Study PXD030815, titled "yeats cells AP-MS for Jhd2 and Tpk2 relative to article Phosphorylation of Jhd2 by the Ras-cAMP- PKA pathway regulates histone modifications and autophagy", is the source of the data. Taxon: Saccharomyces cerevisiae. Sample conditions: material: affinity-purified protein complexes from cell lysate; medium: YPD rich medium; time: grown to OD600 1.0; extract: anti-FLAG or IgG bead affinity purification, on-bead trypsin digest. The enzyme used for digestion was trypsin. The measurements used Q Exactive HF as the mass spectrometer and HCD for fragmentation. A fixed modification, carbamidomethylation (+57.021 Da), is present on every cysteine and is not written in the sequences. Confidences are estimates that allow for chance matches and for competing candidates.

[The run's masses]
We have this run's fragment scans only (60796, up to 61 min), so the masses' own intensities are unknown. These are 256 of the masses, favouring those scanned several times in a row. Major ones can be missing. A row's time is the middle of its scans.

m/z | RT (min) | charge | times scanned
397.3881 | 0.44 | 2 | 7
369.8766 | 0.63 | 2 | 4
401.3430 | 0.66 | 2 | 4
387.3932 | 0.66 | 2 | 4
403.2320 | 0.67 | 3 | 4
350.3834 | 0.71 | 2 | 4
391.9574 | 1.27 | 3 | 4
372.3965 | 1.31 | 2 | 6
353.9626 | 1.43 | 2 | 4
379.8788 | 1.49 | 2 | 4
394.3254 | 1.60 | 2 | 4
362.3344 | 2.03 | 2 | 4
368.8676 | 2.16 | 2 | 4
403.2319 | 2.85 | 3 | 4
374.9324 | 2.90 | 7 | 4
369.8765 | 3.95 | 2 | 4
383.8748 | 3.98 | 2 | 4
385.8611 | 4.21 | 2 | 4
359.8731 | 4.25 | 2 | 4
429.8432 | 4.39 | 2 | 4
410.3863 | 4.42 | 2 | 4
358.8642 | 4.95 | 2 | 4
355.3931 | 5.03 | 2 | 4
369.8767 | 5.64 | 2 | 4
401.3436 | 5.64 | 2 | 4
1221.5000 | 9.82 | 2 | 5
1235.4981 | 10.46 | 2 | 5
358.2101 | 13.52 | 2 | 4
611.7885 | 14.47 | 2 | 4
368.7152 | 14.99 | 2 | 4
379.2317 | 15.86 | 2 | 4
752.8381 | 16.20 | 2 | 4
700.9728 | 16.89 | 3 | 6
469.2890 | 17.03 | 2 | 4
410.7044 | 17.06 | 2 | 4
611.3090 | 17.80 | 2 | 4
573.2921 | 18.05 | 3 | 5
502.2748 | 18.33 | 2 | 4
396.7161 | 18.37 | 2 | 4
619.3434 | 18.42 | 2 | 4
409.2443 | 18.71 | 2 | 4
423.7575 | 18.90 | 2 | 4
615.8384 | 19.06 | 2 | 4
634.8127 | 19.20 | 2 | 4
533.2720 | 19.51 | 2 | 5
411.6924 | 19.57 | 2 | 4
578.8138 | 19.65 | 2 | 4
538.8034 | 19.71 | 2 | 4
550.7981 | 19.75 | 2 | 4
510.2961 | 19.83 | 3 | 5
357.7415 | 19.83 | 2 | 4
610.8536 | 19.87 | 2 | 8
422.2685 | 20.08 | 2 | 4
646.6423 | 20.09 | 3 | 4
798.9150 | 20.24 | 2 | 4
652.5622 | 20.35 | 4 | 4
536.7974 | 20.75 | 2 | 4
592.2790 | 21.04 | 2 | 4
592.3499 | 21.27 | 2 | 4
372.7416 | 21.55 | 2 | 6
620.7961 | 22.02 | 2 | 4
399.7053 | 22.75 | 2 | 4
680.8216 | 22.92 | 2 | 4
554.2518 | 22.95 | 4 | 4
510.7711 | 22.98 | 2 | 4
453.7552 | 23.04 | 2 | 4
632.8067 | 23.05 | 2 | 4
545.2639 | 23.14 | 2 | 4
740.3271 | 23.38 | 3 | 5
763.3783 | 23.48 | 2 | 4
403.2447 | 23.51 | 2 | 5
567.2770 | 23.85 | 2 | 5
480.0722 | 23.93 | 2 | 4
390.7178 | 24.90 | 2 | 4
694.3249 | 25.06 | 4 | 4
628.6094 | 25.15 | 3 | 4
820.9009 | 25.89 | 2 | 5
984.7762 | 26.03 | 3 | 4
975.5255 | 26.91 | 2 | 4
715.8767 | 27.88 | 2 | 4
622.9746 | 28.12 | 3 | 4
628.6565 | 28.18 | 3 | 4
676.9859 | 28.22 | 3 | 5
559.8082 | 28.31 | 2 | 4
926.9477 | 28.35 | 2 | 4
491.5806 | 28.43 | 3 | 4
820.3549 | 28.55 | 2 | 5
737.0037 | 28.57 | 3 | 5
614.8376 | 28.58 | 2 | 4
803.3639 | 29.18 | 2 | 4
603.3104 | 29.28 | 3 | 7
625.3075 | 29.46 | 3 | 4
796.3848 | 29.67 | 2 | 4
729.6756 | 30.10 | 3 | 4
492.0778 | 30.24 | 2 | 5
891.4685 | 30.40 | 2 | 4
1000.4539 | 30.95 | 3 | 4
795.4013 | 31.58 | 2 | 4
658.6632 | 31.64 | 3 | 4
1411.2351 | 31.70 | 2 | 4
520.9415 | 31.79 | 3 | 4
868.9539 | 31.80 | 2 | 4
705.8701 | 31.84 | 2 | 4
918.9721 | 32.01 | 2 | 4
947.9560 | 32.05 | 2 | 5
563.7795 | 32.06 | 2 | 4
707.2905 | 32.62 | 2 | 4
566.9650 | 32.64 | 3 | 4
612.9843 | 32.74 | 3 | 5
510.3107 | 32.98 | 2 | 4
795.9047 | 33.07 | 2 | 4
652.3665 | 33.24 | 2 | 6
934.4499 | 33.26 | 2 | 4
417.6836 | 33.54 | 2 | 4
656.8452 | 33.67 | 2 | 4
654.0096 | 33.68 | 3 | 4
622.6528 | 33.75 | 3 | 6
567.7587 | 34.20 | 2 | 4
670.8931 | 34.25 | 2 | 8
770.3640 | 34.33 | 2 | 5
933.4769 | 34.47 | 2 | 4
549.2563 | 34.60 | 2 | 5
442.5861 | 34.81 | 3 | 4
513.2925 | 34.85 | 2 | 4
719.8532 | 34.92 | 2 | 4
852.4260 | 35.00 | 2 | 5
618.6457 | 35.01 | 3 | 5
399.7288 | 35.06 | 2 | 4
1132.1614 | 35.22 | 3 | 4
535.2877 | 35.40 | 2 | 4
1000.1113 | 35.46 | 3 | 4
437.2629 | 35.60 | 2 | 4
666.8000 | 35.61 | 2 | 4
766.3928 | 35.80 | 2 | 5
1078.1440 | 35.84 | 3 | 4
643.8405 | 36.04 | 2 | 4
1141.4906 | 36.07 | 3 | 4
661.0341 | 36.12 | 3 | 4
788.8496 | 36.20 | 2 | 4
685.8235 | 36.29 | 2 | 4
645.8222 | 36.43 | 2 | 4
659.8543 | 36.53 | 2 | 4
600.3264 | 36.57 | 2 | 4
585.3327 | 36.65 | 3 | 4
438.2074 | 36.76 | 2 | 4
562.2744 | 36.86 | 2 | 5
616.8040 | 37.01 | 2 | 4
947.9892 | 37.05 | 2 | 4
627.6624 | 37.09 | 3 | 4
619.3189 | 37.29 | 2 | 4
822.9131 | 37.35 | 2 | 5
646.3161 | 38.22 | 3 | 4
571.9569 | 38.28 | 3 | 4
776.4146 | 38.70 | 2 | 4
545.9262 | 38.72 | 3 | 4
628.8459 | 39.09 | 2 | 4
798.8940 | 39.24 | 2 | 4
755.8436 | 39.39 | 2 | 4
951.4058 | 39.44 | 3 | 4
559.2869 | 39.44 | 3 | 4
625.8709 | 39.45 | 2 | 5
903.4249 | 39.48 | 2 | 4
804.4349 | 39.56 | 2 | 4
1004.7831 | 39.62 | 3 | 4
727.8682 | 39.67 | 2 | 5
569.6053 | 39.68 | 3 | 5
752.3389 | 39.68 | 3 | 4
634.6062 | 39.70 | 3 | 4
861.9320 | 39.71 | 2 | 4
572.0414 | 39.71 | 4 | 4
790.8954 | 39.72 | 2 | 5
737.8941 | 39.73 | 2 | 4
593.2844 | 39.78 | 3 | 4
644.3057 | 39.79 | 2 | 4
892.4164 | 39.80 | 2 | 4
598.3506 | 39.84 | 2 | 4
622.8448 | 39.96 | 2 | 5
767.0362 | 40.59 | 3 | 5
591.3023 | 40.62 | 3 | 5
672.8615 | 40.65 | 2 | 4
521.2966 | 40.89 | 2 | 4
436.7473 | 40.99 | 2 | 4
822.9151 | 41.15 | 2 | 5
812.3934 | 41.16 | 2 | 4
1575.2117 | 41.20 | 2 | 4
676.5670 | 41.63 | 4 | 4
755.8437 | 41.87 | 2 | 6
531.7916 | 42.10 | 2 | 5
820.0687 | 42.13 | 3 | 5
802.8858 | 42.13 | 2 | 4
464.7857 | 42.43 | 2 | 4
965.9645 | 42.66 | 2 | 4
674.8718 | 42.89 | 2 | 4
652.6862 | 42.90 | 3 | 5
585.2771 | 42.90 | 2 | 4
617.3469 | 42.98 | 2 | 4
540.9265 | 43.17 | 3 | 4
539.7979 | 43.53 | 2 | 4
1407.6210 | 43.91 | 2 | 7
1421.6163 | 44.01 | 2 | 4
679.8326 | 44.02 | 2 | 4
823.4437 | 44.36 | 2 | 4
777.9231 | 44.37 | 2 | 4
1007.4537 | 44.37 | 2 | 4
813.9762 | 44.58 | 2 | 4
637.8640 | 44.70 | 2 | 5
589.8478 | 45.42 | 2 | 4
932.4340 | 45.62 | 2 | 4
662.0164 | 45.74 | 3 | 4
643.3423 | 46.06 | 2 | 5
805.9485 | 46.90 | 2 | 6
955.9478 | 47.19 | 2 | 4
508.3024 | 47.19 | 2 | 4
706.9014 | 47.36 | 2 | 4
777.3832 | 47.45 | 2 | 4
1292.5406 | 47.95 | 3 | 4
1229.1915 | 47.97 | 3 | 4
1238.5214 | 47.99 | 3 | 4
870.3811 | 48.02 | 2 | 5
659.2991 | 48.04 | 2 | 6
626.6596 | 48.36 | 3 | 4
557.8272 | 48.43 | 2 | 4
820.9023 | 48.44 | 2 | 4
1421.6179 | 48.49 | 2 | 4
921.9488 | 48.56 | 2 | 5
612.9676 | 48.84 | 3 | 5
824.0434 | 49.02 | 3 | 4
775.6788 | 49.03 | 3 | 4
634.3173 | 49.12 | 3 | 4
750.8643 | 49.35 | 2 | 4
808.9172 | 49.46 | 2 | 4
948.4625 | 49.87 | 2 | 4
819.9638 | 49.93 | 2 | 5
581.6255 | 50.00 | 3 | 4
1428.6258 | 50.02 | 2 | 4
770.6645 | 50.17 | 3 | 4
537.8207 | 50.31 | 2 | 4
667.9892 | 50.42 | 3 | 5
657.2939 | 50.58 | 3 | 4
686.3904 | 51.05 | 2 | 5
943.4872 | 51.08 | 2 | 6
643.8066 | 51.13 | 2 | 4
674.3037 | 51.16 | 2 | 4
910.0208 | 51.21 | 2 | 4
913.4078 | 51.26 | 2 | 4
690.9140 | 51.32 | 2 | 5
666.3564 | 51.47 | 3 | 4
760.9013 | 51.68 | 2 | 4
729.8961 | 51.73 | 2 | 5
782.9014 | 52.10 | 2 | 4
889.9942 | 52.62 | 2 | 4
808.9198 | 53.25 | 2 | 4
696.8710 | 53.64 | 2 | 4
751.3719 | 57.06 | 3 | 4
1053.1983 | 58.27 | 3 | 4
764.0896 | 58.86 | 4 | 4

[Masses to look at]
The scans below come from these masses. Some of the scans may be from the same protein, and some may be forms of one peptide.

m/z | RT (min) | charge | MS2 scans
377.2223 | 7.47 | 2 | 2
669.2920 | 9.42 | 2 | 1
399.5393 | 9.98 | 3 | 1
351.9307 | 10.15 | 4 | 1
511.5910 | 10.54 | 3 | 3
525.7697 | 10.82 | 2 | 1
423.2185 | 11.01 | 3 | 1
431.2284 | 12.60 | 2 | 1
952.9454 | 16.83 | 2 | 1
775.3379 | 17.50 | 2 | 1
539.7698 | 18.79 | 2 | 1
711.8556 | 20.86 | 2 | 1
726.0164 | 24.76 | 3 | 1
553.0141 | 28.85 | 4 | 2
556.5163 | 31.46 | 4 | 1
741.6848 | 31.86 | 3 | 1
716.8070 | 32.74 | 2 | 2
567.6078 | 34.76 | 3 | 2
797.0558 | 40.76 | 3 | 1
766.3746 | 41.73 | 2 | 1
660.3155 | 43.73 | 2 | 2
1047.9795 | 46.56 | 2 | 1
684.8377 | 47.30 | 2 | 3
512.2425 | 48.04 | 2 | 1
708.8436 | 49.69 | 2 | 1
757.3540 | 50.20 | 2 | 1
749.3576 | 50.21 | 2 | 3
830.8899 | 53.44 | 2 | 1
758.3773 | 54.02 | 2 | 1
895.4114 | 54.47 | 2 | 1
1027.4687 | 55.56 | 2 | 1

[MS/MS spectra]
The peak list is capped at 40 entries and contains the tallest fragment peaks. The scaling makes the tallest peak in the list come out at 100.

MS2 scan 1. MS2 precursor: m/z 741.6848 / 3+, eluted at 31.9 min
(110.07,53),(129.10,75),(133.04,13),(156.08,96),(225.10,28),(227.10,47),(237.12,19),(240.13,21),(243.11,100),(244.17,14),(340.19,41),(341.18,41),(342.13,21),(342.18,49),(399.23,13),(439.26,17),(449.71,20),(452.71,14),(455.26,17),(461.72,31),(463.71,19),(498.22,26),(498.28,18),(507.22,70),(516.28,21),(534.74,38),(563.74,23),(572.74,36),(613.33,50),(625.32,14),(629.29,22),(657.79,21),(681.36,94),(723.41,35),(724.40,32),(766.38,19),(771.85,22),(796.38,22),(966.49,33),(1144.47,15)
Peak assignments: 110.07 is imm(H), 133.04 is imm(C(cam)), 156.08 is y1, 225.10 is y2-H2O, 227.10 is internal-PE, 240.13 is b2-H2O, 243.11 is y2, 340.19 is internal-PEI, 341.18 is y6^2, 342.13 is internal-DPE, 342.18 is y3, 399.23 is internal-LGLD, 439.26 is internal-PEIV, 455.26 is y4, 463.71 is b7^2, 498.22 is b8-H2O^2, 507.22 is b8^2, 563.74 is b9-H2O^2, 572.74 is b9^2, 629.29 is b10^2, 657.79 is b11^2, 681.36 is y6, 766.38 is b6, 771.85 is b13^2, 796.38 is y7, 966.49 is y9, 1144.47 is b9
Plausible peptides:
  KEIEEHCSMLGLDPEIVSH, 0.99

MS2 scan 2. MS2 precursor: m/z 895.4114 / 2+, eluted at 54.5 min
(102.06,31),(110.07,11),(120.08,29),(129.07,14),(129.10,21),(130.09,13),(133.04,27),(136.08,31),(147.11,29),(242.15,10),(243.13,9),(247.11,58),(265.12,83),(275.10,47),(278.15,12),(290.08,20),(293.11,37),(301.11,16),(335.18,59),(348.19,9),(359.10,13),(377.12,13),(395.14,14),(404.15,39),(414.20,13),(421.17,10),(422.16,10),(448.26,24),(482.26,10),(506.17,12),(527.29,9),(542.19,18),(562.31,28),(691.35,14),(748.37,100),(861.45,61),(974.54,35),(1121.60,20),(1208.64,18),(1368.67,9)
Peak assignments: 102.06 is a1, 120.08 is imm(F), 129.10 is y1-H2O, 130.09 is y1-NH3, 133.04 is imm(C(cam)), 136.08 is imm(Y), 147.11 is y1, 265.12 is a2, 275.10 is b2-H2O, 278.15 is y2, 290.08 is internal-EC, 293.11 is b2, 301.11 is internal-GEN, 335.18 is y3, 348.19 is internal-SFL, 395.14 is internal-CSF, 404.15 is b3-H2O, 414.20 is internal-LGEN, 422.16 is b3, 448.26 is y4, 562.31 is y5, 691.35 is y6, 748.37 is y7, 861.45 is y8, 974.54 is y9, 1121.60 is y10, 1208.64 is y11, 1368.67 is y12
Plausible peptides:
  EYECSFLLGENIGMK, 0.99

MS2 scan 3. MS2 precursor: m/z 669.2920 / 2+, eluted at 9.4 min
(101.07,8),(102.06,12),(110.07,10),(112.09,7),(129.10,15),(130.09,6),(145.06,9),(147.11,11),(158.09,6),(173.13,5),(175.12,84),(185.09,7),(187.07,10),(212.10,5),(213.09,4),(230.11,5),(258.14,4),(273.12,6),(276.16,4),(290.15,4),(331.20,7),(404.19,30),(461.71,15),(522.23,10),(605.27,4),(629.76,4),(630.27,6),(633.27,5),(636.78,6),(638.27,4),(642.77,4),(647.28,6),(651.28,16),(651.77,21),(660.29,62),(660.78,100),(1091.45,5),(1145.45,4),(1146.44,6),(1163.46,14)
Peak assignments: 101.07 is a1, 102.06 is imm(E), 112.09 is imm(R-NH3), 158.09 is y1-NH3, 175.12 is y1, 187.07 is internal-GE, 212.10 is b2-H2O, 213.09 is b2-NH3, 230.11 is b2, 273.12 is y2-NH3, 290.15 is y2, 404.19 is y6^2, 461.71 is y7^2, 522.23 is y4, 605.27 is y10^2, 633.27 is y5-H2O, 651.28 is y5, 660.29 is prec-H2O^2, 660.78 is prec-NH3^2, 1091.45 is y9-NH3, 1145.45 is b10-H2O, 1146.44 is b10-NH3, 1163.46 is b10
Plausible peptides:
  QTGEDRETMDR, 0.99

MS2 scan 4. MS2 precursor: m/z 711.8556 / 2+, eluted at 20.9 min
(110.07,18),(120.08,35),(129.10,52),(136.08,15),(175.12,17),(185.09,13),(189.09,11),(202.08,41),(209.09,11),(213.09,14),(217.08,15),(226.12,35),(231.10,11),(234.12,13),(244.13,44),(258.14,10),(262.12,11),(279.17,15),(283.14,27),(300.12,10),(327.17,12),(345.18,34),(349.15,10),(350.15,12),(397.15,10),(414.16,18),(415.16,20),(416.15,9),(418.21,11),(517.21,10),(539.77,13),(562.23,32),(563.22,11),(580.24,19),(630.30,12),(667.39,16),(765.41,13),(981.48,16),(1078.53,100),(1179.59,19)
Peak assignments: 136.08 is imm(Y), 175.12 is y1, 226.12 is b2-H2O, 244.13 is b2, 327.17 is b3-H2O, 345.18 is b3, 539.77 is y8^2, 765.41 is y5, 981.48 is y7, 1078.53 is y8, 1179.59 is y9
Plausible peptides:
  DKTPSEYIQWR, 0.99

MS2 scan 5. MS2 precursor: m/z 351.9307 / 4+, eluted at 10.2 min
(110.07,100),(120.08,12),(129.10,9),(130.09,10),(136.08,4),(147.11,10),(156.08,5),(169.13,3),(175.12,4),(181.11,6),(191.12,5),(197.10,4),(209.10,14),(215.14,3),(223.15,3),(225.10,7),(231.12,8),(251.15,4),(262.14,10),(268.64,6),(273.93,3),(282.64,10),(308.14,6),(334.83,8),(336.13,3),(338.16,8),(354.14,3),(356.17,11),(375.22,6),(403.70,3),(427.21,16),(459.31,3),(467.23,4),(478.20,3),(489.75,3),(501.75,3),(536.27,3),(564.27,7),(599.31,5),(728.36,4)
Peak assignments: 110.07 is imm(H), 120.08 is imm(F), 129.10 is y1-H2O, 130.09 is y1-NH3, 147.11 is y1, 181.11 is a2, 197.10 is internal-SH-CO, 209.10 is b2, 223.15 is internal-HI-CO, 225.10 is internal-SH, 251.15 is internal-HI, 262.14 is y2, 282.64 is b5^2, 336.13 is internal-ESH-H2O, 338.16 is b3-H2O, 354.14 is internal-ESH, 356.17 is b3, 375.22 is y3, 403.70 is b7^2, 427.21 is b4, 467.23 is internal-HIES, 489.75 is y8^2, 536.27 is a5, 564.27 is b5, 599.31 is y5, 728.36 is y6
Plausible peptides:
  HAFAHIESHLDK, 0.99

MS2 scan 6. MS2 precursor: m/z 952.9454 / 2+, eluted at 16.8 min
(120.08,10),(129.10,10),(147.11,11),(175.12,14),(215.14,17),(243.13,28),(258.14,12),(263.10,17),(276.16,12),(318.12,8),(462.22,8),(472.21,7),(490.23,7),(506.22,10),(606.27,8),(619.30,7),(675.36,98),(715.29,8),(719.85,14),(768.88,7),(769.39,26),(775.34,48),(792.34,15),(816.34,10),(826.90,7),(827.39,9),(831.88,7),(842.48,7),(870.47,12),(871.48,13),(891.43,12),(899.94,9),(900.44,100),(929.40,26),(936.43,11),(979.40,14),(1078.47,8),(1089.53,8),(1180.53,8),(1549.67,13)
Peak assignments: 175.12 is y1, 215.14 is a2, 243.13 is b2, 318.12 is y2-NH3, 472.21 is internal-PTSGE, 715.29 is y5, 719.85 is b13-H2O^2, 775.34 is y13^2, 816.34 is y6, 831.88 is y14^2, 979.40 is y7, 1078.47 is y8, 1089.53 is b10, 1549.67 is y13
Plausible peptides:
  ELLPTSGEVYTHENCR, 0.90

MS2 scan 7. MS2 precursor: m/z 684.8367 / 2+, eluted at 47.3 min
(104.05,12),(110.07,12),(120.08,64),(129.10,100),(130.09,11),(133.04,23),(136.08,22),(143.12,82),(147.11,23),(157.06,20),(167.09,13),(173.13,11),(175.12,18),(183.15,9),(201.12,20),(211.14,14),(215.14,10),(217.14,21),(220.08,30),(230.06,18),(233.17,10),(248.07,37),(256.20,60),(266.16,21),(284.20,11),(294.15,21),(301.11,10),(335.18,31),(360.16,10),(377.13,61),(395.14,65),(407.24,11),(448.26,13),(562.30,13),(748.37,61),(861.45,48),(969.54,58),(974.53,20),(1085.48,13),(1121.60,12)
Against scan 2, the neutral mass is about 421.15 Da lighter. The peaks in common include scan 2's y1, y3, y4, y5, y7, y8, y9 and y10.
Peak assignments: 104.05 is imm(M), 120.08 is imm(F), 129.10 is y1-H2O, 130.09 is y1-NH3, 133.04 is a1, 147.11 is y1, 220.08 is a2, 230.06 is b2-H2O, 248.07 is b2, 284.20 is internal-LLG, 301.11 is internal-GEN, 335.18 is y3, 377.13 is b3-H2O, 395.14 is b3, 448.26 is y4, 562.30 is y5, 748.37 is y7, 861.45 is y8, 974.53 is y9, 1121.60 is y10
Plausible peptides:
  CSFLLGENIGMK, 0.99

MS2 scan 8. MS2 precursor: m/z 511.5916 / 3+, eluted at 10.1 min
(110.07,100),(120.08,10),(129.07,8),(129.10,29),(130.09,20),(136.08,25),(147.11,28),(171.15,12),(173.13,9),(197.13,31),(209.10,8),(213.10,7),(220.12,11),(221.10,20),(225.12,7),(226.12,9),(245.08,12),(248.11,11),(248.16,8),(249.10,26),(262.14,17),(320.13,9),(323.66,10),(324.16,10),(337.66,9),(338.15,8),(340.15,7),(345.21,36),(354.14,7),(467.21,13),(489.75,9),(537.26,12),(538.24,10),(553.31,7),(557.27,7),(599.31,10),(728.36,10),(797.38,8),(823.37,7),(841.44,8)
Relative to scan 5, the neutral mass is about 128.06 Da heavier. The peaks in common include scan 5's y1, y2, y5, y6 and y8^2.
Peak assignments: 110.07 is imm(H), 120.08 is imm(F), 129.10 is y1-H2O, 130.09 is y1-NH3, 147.11 is y1, 209.10 is internal-HA, 248.11 is b2-H2O, 249.10 is b2-NH3, 262.14 is y2, 320.13 is b3-NH3, 337.66 is b6-H2O^2, 354.14 is internal-ESH, 467.21 is b4-NH3, 489.75 is y8^2, 537.26 is b5-H2O, 538.24 is b5-NH3, 599.31 is y5, 728.36 is y6, 841.44 is y7
Plausible peptides:
  QHAFAHIESHLDK, 0.99

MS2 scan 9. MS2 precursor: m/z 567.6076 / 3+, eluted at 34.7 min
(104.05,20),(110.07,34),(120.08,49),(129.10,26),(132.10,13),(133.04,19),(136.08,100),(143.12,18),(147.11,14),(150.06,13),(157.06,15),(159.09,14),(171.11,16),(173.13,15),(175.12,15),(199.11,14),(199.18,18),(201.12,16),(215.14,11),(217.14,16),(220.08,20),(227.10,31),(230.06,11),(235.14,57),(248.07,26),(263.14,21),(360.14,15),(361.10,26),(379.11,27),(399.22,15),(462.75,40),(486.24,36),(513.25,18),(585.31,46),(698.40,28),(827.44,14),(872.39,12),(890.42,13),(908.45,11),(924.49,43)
Peak assignments: 104.05 is imm(M), 110.07 is imm(H), 133.04 is a1, 143.12 is internal-LG-CO, 171.11 is internal-LG, 175.12 is y1, 199.11 is internal-PE-CO, 220.08 is a2, 227.10 is internal-PE, 230.06 is b2-H2O, 248.07 is b2, 361.10 is b3-H2O, 379.11 is b3, 462.75 is y8^2, 486.24 is y4, 585.31 is y5, 698.40 is y6, 827.44 is y7, 924.49 is y8
Plausible peptides:
  CSMLGLDPEIVSHSR, 0.99

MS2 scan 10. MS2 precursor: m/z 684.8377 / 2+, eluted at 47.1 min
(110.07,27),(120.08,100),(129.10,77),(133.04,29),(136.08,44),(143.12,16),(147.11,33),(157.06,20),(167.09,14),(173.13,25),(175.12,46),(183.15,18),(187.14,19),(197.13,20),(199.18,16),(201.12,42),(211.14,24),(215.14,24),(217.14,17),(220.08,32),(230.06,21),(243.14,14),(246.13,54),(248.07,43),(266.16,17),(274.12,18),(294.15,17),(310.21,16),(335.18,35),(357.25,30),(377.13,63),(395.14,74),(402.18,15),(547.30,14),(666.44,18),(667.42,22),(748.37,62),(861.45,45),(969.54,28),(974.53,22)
The same precursor as scan 7 and at about the same time. The peaks in common include that scan's b2, b3, y1, y3, y7, y8 and y9.
Peak assignments: 120.08 is imm(F), 129.10 is y1-H2O, 133.04 is a1, 147.11 is y1, 220.08 is a2, 230.06 is b2-H2O, 248.07 is b2, 335.18 is y3, 377.13 is b3-H2O, 395.14 is b3, 748.37 is y7, 861.45 is y8, 974.53 is y9
Plausible peptides:
  CSFLLGENIGMK, 0.99

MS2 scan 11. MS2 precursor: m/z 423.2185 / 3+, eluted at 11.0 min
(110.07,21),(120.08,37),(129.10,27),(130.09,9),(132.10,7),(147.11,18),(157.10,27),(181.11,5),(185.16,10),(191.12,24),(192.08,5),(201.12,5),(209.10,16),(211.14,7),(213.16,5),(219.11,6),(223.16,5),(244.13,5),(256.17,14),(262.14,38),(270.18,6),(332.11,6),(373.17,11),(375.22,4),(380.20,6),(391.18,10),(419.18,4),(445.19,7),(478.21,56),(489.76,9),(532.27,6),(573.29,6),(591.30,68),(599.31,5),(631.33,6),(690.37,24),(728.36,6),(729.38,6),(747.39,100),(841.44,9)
Compared with scan 5, the neutral mass is about 137.06 Da lighter. Shared peaks include that scan's y1, y2, y3, y5, y6 and y8^2. Moved by the same mass: scan 5's b3 to 219.11 (b2 here).
Peak assignments: 110.07 is imm(H), 120.08 is imm(F), 129.10 is y1-H2O, 130.09 is y1-NH3, 147.11 is y1, 191.12 is a2, 219.11 is b2, 244.13 is y2-H2O, 262.14 is y2, 375.22 is y3, 380.20 is internal-HIE, 489.76 is y8^2, 599.31 is y5, 728.36 is y6, 841.44 is y7
Plausible peptides:
  AFAHIESHLDK, 0.99

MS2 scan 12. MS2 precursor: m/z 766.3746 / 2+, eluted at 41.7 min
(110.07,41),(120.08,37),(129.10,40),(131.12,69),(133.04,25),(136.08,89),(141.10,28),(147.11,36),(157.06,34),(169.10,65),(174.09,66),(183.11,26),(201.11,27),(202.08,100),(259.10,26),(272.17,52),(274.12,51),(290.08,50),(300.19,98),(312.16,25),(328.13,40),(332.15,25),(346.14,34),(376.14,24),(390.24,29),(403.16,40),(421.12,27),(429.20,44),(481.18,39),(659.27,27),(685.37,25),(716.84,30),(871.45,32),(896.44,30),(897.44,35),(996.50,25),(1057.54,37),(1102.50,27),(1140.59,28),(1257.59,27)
Peak assignments: 272.17 is y2, 716.84 is y12^2, 871.45 is y7, 1057.54 is y9, 1140.59 is y10-CH4SO
Plausible peptides:
  VPMM(ox)SVDNAWIPR, 0.30
  VPMM(ox)SVDNAWLPR, 0.30
  VPM(ox)MSVDNAWIPR, 0.10
  none of these, 0.30

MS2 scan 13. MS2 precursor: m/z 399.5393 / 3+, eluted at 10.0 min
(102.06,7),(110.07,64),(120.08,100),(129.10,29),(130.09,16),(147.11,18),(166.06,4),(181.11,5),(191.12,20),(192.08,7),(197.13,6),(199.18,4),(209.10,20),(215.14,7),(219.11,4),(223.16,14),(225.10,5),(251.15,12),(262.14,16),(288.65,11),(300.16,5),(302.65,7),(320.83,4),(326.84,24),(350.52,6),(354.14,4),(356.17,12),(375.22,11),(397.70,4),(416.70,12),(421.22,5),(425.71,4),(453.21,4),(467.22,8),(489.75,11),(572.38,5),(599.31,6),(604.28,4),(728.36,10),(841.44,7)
Relative to scan 11, the neutral mass is about 71.04 Da lighter. The peaks in common include scan 11's y1, y2, y3, y5, y6, y7 and y8^2.
Peak assignments: 102.06 is imm(E), 110.07 is imm(H), 120.08 is imm(F), 129.10 is y1-H2O, 130.09 is y1-NH3, 147.11 is y1, 181.11 is internal-AH-CO, 191.12 is a2, 209.10 is internal-AH, 219.11 is b2, 223.16 is internal-HI-CO, 225.10 is internal-SH, 251.15 is internal-HI, 262.14 is y2, 300.16 is y5^2, 326.84 is y8^3, 350.52 is y9^3, 354.14 is internal-ESH, 356.17 is b3, 375.22 is y3, 421.22 is y7^2, 453.21 is internal-SHLD, 467.22 is internal-HIES, 489.75 is y8^2, 599.31 is y5, 728.36 is y6, 841.44 is y7
Plausible peptides:
  FAHIESHLDK, 0.99

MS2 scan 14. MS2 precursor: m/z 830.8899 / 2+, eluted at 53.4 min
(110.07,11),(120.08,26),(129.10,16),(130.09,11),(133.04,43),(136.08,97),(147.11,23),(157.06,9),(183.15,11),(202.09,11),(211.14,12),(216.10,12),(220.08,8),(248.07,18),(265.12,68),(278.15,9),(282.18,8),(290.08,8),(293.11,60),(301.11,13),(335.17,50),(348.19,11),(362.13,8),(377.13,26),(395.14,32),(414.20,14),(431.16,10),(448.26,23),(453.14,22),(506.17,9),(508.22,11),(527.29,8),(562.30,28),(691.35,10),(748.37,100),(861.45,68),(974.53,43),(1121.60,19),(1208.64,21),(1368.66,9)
Compared with scan 2, the neutral mass is about 129.04 Da lighter. Recurring here: that scan's y5, y6, y7, y8, y9, y10, y11 and y12. Moved by the same mass: scan 2's b3 to 293.11 (b2 here).
Peak assignments: 120.08 is imm(F), 129.10 is y1-H2O, 130.09 is y1-NH3, 133.04 is imm(C(cam)), 136.08 is imm(Y), 147.11 is y1, 220.08 is internal-CS-CO, 248.07 is internal-CS, 265.12 is a2, 278.15 is y2, 290.08 is internal-EC, 293.11 is b2, 301.11 is internal-GEN, 335.17 is y3, 348.19 is internal-SFL, 377.13 is internal-CSF-H2O, 395.14 is internal-CSF, 414.20 is internal-LGEN, 448.26 is y4, 453.14 is b3, 508.22 is internal-CSFL, 562.30 is y5, 691.35 is y6, 748.37 is y7, 861.45 is y8, 974.53 is y9, 1121.60 is y10, 1208.64 is y11, 1368.66 is y12
Plausible peptides:
  YECSFLLGENIGMK, 0.99

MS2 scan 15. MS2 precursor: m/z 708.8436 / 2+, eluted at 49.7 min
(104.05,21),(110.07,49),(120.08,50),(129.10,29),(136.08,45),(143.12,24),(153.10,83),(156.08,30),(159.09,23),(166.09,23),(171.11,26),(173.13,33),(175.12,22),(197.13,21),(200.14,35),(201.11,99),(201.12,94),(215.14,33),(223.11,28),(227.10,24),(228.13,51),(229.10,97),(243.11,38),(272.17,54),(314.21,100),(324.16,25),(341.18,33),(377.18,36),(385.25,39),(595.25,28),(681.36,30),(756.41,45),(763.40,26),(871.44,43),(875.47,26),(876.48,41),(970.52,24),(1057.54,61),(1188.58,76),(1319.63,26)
Peak assignments: 104.05 is imm(M), 159.09 is imm(W), 175.12 is y1, 201.11 is a2, 229.10 is b2, 272.17 is y2, 756.41 is y6, 871.44 is y7, 970.52 is y8, 1057.54 is y9, 1188.58 is y10, 1319.63 is y11
Plausible peptides:
  PMMSVDNAWIPR, 0.50
  PMMSVDNAWLPR, 0.50
Mass alone cannot separate the I and L versions.

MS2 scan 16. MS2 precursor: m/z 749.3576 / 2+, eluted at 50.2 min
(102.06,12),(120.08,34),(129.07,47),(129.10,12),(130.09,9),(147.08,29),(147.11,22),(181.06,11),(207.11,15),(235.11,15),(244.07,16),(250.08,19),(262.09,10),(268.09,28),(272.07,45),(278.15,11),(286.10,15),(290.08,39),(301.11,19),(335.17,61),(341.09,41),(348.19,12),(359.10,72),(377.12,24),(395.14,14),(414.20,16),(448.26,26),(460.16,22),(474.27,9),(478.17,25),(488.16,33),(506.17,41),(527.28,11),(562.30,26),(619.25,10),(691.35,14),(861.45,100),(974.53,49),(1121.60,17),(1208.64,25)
Relative to scan 10, the neutral mass is about 129.04 Da heavier. The peaks in common include that scan's y1, y3, y8 and y9. Shifted by that mass: that scan's b2 to 377.12 (b3 here).
Peak assignments: 102.06 is a1, 120.08 is imm(F), 129.10 is y1-H2O, 130.09 is y1-NH3, 147.11 is y1, 207.11 is internal-SF-CO, 235.11 is internal-SF, 262.09 is a2, 272.07 is b2-H2O, 278.15 is y2, 290.08 is b2, 301.11 is internal-GEN, 335.17 is y3, 348.19 is internal-SFL, 359.10 is b3-H2O, 377.12 is b3, 395.14 is internal-CSF, 414.20 is internal-LGEN, 448.26 is y4, 506.17 is b4-H2O, 562.30 is y5, 619.25 is b5-H2O, 691.35 is y6, 861.45 is y8, 974.53 is y9, 1121.60 is y10, 1208.64 is y11
Plausible peptides:
  ECSFLLGENIGMK, 0.99

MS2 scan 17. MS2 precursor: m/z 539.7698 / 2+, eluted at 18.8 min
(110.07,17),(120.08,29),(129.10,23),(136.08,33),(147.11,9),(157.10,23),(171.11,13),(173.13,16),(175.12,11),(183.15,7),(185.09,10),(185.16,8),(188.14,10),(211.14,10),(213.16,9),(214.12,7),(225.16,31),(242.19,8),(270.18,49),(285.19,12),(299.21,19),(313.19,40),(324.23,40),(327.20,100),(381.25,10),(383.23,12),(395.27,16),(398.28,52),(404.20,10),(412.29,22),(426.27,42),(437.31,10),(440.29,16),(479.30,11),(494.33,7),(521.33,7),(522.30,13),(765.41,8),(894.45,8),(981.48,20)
Relative to scan 4, the neutral mass is about 344.17 Da lighter. Recurring here: that scan's y1, y5 and y7.
Peak assignments: 136.08 is imm(Y), 157.10 is a2, 175.12 is y1, 185.09 is b2, 765.41 is y5, 894.45 is y6, 981.48 is y7
Plausible peptides:
  PSEYIQWR, 0.75
  none of these, 0.25

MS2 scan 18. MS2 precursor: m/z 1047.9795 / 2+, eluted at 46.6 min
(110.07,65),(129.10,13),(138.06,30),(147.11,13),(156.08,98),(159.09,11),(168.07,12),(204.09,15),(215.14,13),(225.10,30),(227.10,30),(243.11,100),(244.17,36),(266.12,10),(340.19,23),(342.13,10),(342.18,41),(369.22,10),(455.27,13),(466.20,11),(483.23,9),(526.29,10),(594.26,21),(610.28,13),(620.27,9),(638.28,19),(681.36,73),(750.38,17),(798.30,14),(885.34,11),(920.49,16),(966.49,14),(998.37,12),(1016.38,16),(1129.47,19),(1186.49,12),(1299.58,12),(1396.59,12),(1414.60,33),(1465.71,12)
Relative to scan 1, the neutral mass is about 128.09 Da lighter. Recurring here: scan 1's y1, y2, y3, y6 and y9. Moved by the same mass: scan 1's b6 to 638.28 (b5 here), b9 to 1016.38 (b8 here).
Peak assignments: 110.07 is imm(H), 156.08 is y1, 215.14 is a2, 225.10 is y2-H2O, 227.10 is internal-PE, 243.11 is y2, 340.19 is internal-PEI, 342.13 is internal-DPE, 342.18 is y3, 526.29 is internal-PEIVS, 610.28 is a5, 620.27 is b5-H2O, 638.28 is b5, 681.36 is y6, 798.30 is b6, 885.34 is b7, 966.49 is y9, 998.37 is b8-H2O, 1016.38 is b8, 1129.47 is b9, 1186.49 is b10, 1299.58 is b11, 1396.59 is b12-H2O, 1414.60 is b12
Plausible peptides:
  EIEEHCSMLGLDPEIVSH, 0.99

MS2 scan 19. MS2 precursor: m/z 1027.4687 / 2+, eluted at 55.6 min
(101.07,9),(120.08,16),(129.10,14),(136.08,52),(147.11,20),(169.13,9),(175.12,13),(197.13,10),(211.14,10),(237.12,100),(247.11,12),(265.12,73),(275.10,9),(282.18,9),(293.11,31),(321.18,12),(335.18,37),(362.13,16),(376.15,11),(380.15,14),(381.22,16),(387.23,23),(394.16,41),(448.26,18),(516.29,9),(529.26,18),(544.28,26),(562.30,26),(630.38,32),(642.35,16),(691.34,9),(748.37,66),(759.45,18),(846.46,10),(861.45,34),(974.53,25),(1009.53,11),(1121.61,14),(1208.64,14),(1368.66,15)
Compared with scan 2, the neutral mass is about 264.11 Da heavier. Recurring here: that scan's y5, y6, y7, y8, y9, y10, y11 and y12.
Peak assignments: 120.08 is imm(F), 129.10 is y1-H2O, 136.08 is imm(Y), 147.11 is y1, 237.12 is a2, 247.11 is b2-H2O, 265.12 is b2, 275.10 is internal-YE-H2O, 293.11 is internal-YE, 335.18 is y3, 376.15 is b3-H2O, 394.16 is b3, 448.26 is y4, 562.30 is y5, 691.34 is y6, 748.37 is y7, 861.45 is y8, 974.53 is y9, 1121.61 is y10, 1208.64 is y11, 1368.66 is y12
Plausible peptides:
  TYEYECSFLLGENIGMK, 0.99

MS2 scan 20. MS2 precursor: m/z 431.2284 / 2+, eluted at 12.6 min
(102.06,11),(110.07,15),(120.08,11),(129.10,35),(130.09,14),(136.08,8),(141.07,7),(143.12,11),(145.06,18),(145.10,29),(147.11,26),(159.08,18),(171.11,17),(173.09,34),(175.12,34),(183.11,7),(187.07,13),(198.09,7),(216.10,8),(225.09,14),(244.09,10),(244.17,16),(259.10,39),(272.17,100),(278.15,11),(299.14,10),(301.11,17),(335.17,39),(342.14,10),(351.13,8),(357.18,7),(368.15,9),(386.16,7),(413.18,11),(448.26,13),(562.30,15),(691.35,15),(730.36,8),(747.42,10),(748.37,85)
Compared with scan 7, the neutral mass is about 507.22 Da lighter. The peaks in common include scan 7's y1, y3, y4, y5 and y7.
Peak assignments: 102.06 is imm(E), 129.10 is y1-H2O, 130.09 is y1-NH3, 143.12 is a2, 147.11 is y1, 171.11 is b2, 278.15 is y2, 301.11 is internal-GEN, 335.17 is y3, 357.18 is internal-ENI, 448.26 is y4, 562.30 is y5, 691.35 is y6, 748.37 is y7
Plausible peptides:
  LGENIGMK, 0.99

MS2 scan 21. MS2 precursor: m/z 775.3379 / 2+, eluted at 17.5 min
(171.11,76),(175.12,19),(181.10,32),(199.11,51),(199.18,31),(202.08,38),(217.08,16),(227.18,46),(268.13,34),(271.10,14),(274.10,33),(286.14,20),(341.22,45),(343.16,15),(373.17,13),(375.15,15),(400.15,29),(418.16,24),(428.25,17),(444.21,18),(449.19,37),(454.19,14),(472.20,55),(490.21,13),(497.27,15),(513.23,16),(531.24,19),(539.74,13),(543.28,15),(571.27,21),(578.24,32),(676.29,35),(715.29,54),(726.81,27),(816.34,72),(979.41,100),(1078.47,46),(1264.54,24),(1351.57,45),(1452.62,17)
Against scan 6, the neutral mass is about 355.21 Da lighter. Shared peaks include scan 6's y1, y5, y6, y7 and y8.
Peak assignments: 171.11 is a2, 175.12 is y1, 181.10 is b2-H2O, 199.11 is b2, 268.13 is b3-H2O, 274.10 is internal-SGE, 286.14 is b3, 343.16 is b4, 373.17 is internal-SGEV, 375.15 is internal-TSGE, 444.21 is a5, 449.19 is y3, 454.19 is b5-H2O, 472.20 is b5, 490.21 is y7^2, 539.74 is y8^2, 543.28 is a6, 571.27 is b6, 578.24 is y4, 676.29 is y11^2, 715.29 is y5, 726.81 is y12^2, 816.34 is y6, 979.41 is y7, 1078.47 is y8, 1264.54 is y10, 1351.57 is y11, 1452.62 is y12
Plausible peptides:
  PTSGEVYTHENCR, 0.99

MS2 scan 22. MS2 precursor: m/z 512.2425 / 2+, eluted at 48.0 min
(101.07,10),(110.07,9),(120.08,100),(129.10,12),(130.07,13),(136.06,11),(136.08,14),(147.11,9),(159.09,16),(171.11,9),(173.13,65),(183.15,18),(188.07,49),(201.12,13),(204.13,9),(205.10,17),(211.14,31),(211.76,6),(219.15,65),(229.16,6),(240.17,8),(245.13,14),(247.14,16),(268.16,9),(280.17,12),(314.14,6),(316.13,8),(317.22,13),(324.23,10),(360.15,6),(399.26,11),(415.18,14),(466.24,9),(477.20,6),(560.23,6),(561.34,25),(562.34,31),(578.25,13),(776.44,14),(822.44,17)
Peak assignments: 101.07 is imm(Q), 136.08 is imm(Y), 159.09 is imm(W), 171.11 is a2, 205.10 is y1, 316.13 is y2-NH3, 415.18 is b4, 560.23 is b5-H2O, 578.25 is b5
Plausible peptides:
  TPSEYIQW, 0.75
  none of these, 0.25

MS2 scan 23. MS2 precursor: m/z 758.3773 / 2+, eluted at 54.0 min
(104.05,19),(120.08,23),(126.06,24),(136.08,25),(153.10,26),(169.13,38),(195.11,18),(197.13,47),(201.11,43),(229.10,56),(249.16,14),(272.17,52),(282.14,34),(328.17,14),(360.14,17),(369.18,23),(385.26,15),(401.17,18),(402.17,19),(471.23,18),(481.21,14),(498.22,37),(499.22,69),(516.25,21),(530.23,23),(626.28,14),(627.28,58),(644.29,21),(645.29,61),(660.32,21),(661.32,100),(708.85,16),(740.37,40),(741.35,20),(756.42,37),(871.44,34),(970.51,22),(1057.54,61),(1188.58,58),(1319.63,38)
Peak assignments: 104.05 is imm(M), 169.13 is a2, 197.13 is b2, 272.17 is y2, 328.17 is b3, 360.14 is internal-PMM, 385.26 is y3, 660.32 is y11^2, 756.42 is y6, 871.44 is y7, 970.51 is y8, 1057.54 is y9, 1188.58 is y10, 1319.63 is y11
Plausible peptides:
  VPMMSVDNAWIPR, 0.50
  VPMMSVDNAWLPR, 0.50
Mass alone cannot separate the I and L versions.

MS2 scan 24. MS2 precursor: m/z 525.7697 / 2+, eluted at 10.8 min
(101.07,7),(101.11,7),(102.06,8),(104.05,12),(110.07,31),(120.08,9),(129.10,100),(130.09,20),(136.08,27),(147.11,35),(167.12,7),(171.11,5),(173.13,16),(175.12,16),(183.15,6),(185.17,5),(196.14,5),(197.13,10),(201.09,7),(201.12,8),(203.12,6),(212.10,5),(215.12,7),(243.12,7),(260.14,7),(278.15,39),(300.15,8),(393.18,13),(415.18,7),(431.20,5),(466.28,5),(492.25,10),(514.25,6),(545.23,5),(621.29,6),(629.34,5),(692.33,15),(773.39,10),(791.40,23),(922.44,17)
Peak assignments: 101.11 is a1, 102.06 is imm(E), 104.05 is imm(M), 129.10 is y1-H2O, 130.09 is y1-NH3, 147.11 is y1, 171.11 is internal-VA, 201.09 is internal-AE, 243.12 is b2-NH3, 260.14 is b2, 278.15 is y2, 300.15 is internal-VAE, 393.18 is y3, 415.18 is internal-AEVD, 431.20 is internal-MVAE, 492.25 is y4, 621.29 is y5, 692.33 is y6, 773.39 is b7, 791.40 is y7, 922.44 is y8
Plausible peptides:
  KMVAEVDMK, 0.99

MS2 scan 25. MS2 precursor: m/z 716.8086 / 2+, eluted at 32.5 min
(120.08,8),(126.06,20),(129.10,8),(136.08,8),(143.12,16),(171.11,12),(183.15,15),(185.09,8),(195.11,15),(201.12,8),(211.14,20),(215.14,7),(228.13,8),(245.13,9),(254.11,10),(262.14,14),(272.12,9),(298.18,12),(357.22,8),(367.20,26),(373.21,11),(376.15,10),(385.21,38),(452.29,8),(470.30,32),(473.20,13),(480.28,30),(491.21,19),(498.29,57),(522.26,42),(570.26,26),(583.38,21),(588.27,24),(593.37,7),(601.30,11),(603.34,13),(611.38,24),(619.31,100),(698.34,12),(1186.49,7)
Peak assignments: 215.14 is a2, 1186.49 is b10
Plausible peptides:
  EIEEHCSMLGLD, 0.50
  none of these, 0.50

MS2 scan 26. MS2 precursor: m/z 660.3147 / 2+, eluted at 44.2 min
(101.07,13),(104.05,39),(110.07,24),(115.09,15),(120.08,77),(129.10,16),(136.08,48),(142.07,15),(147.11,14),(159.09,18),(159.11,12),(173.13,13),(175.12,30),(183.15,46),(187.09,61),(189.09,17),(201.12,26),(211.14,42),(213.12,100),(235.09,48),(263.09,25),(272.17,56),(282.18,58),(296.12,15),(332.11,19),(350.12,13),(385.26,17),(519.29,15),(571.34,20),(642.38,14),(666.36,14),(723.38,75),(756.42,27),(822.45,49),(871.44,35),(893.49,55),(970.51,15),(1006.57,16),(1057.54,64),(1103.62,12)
Peak assignments: 104.05 is imm(M), 159.09 is imm(W), 175.12 is y1, 235.09 is a2, 263.09 is b2, 272.17 is y2, 332.11 is b3-H2O, 350.12 is b3, 385.26 is y3, 571.34 is y4, 642.38 is y5, 756.42 is y6, 871.44 is y7, 970.51 is y8, 1057.54 is y9
Plausible peptides:
  MMSVDNAWIPR, 0.50
  MMSVDNAWLPR, 0.50
Mass alone cannot separate the I and L versions.

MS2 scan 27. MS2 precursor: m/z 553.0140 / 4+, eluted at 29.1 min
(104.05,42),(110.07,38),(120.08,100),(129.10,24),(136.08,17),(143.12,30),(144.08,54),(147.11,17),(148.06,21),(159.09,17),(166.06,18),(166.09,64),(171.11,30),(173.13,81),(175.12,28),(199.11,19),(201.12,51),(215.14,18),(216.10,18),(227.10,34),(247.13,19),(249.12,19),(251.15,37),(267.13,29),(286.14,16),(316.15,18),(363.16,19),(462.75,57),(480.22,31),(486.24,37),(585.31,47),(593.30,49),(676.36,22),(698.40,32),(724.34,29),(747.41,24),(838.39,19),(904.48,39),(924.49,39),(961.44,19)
Relative to scan 9, this peptide measures about 508.23 Da heavier. Recurring here: that scan's y1, y4, y5, y6, y8 and y8^2.
Peak assignments: 104.05 is imm(M), 110.07 is imm(H), 175.12 is y1, 215.14 is a2, 286.14 is internal-GLD, 462.75 is y8^2, 486.24 is y4, 585.31 is y5, 698.40 is y6, 924.49 is y8
Plausible peptides:
  IEEHCSMLGLDPEIVSHSR, 0.90

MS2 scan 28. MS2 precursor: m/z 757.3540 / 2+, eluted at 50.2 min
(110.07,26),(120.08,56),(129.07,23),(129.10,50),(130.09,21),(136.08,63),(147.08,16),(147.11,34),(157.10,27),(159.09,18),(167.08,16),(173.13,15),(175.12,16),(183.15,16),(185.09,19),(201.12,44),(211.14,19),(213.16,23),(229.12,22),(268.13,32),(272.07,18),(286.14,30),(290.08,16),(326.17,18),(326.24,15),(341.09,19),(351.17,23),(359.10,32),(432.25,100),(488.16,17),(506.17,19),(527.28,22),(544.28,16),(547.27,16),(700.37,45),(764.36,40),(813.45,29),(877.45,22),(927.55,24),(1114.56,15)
Against scan 16, this peptide measures about 15.99 Da heavier. The peaks in common include scan 16's b2 and y1. Shifted by that mass: that scan's y3 to 351.17, y8 to 877.45.
Peak assignments: 120.08 is imm(F), 129.10 is y1-H2O, 130.09 is y1-NH3, 147.11 is y1, 272.07 is b2-H2O, 290.08 is b2, 351.17 is y3, 359.10 is b3-H2O, 506.17 is b4-H2O, 764.36 is y7, 877.45 is y8
Plausible peptides:
  ECSFLLGENIGM(ox)K, 0.90

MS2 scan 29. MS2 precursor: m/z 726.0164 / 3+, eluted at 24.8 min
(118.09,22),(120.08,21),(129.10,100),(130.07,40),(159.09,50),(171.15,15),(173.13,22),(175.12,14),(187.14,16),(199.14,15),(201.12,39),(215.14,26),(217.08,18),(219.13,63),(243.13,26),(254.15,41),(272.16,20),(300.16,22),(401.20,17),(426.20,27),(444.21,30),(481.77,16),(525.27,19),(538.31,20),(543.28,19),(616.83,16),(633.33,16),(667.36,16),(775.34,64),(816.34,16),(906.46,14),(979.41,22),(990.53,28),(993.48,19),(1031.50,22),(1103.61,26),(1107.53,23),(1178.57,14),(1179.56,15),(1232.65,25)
Relative to scan 6, the neutral mass is about 271.15 Da heavier. Shared peaks include scan 6's y1, y6, y7 and y13^2.
Peak assignments: 175.12 is y1, 187.14 is a2, 215.14 is b2, 254.15 is b3-H2O, 272.16 is b3, 300.16 is internal-GEL, 401.20 is b4, 775.34 is y13^2, 816.34 is y6, 979.41 is y7
Plausible peptides:
  LTGELLPTSGEVYTHENCR, 0.90

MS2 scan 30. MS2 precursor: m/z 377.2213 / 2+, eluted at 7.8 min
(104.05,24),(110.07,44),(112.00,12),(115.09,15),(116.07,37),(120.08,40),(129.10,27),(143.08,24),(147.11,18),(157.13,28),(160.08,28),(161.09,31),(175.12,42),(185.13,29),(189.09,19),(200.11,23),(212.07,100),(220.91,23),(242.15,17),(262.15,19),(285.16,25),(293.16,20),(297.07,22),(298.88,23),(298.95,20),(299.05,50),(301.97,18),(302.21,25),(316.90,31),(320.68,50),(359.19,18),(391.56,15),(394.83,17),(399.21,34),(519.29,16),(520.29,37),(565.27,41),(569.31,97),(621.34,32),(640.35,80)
Peak assignments: 110.07 is imm(H), 157.13 is a2, 175.12 is y1, 185.13 is b2, 242.15 is b3, 262.15 is y2, 285.16 is y5^2, 320.68 is y6^2, 399.21 is y3, 569.31 is y5, 640.35 is y6
Plausible peptides:
  IAGIHSR, 0.95

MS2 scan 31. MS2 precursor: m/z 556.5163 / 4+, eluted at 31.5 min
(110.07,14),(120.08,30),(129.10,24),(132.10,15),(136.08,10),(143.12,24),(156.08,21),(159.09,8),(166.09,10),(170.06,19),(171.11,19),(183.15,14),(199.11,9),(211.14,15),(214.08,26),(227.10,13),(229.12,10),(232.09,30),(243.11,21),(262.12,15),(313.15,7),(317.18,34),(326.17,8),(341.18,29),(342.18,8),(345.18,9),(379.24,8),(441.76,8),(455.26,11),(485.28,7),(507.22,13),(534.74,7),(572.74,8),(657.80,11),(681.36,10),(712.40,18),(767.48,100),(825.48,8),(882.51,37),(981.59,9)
Same neutral mass as scan 1, at another charge and at about the same time. The peaks in common include scan 1's b9^2, b11^2, y1, y2, y3, y4, y6 and y6^2.
Peak assignments: 110.07 is imm(H), 156.08 is y1, 243.11 is y2, 326.17 is internal-LDP, 341.18 is y6^2, 342.18 is y3, 455.26 is y4, 507.22 is b8^2, 572.74 is b9^2, 657.80 is b11^2, 681.36 is y6
Plausible peptides:
  KEIEEHCSMLGLDPEIVSH, 0.90

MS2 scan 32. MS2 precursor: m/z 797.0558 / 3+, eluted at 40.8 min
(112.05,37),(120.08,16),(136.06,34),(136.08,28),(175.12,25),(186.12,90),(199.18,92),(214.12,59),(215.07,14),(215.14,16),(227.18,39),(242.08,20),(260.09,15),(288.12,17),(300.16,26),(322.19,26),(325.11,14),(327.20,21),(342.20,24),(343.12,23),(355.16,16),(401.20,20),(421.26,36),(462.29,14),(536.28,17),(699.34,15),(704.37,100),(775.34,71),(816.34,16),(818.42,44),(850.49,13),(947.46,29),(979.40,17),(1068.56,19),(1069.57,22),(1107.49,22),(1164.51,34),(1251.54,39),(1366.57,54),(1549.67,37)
Relative to scan 29, the neutral mass is about 213.12 Da heavier. Recurring here: that scan's y1, y6, y7 and y13^2.
Peak assignments: 136.08 is imm(Y), 175.12 is y1, 186.12 is a2, 214.12 is b2, 288.12 is internal-TGE, 300.16 is internal-GEL, 327.20 is b3, 401.20 is internal-LTGE, 775.34 is y13^2, 816.34 is y6, 979.40 is y7, 1549.67 is y13
Plausible peptides:
  NVLTGELLPTSGEVYTHENCR, 0.90

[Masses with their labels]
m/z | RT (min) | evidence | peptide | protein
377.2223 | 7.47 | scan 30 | IAGIHSR | YEF3 (or a close relative)
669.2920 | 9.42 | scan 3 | QTGEDRETMDR | YEF3 (or a close relative)
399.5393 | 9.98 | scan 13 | FAHIESHLDK | YEF3 (or a close relative)
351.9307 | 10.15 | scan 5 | HAFAHIESHLDK | YEF3 (or a close relative)
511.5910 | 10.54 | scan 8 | QHAFAHIESHLDK | YEF3 (or a close relative)
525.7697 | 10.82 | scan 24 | KMVAEVDMK | YEF3
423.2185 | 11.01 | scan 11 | AFAHIESHLDK | YEF3 (or a close relative)
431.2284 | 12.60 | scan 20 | LGENIGMK | YEF3 (or a close relative)
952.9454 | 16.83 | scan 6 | ELLPTSGEVYTHENCR | YEF3 (or a close relative)
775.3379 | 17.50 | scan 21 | PTSGEVYTHENCR | YEF3 (or a close relative)
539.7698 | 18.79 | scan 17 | PSEYIQWR (uncertain) | YEF3 (or a close relative), if the peptide is right
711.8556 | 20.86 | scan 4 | DKTPSEYIQWR | YEF3 (or a close relative)
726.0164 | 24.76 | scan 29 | LTGELLPTSGEVYTHENCR | YEF3 (or a close relative)
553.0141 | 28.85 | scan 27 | IEEHCSMLGLDPEIVSHSR | YEF3
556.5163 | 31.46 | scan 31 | KEIEEHCSMLGLDPEIVSH | YEF3
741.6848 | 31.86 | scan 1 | KEIEEHCSMLGLDPEIVSH | YEF3
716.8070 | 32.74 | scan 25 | EIEEHCSMLGLD (uncertain) | YEF3, if the peptide is right
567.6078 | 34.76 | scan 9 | CSMLGLDPEIVSHSR | YEF3
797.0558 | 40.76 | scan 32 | NVLTGELLPTSGEVYTHENCR | YEF3 (or a close relative)
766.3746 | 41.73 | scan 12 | VPMM(ox)SVDNAWIPR (only a guess) | YEF3 (or a close relative), if the peptide is right
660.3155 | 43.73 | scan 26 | MMSVDNAWIPR (I or L uncertain) | YEF3 (or a close relative)
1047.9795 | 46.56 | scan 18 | EIEEHCSMLGLDPEIVSH | YEF3
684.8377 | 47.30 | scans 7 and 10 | CSFLLGENIGMK | YEF3 (or a close relative)
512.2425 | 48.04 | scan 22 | TPSEYIQW (uncertain) | YEF3 (or a close relative), if the peptide is right
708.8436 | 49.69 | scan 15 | PMMSVDNAWIPR (I or L uncertain) | YEF3 (or a close relative)
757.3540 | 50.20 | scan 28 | ECSFLLGENIGM(ox)K | YEF3 (or a close relative)
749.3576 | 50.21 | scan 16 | ECSFLLGENIGMK | YEF3 (or a close relative)
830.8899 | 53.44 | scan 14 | YECSFLLGENIGMK | YEF3 (or a close relative)
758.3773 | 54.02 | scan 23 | VPMMSVDNAWIPR (I or L uncertain) | YEF3 (or a close relative)
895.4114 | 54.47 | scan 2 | EYECSFLLGENIGMK | YEF3 (or a close relative)
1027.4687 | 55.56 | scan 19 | TYEYECSFLLGENIGMK | YEF3 (or a close relative)

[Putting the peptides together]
- Scans 1, 2, 3, 4, 5, 6, 7, 8, 9, 10, 11, 13, 14, 15, 16, 18, 19, 20, 21, 23, 24, 26, 27, 28, 29, 30, 31 and 32: 25 peptides of Elongation factor 3A (YEF3, P16521). These scans cover residues 712-732, 738-759, 761-771, 797-803, 809-825, 830-842, 851-859 and 873-893 of its 1044 residues. 20 of the peptides could also come from a close relative. Scans 12, 17, 22 and 25 may belong here too.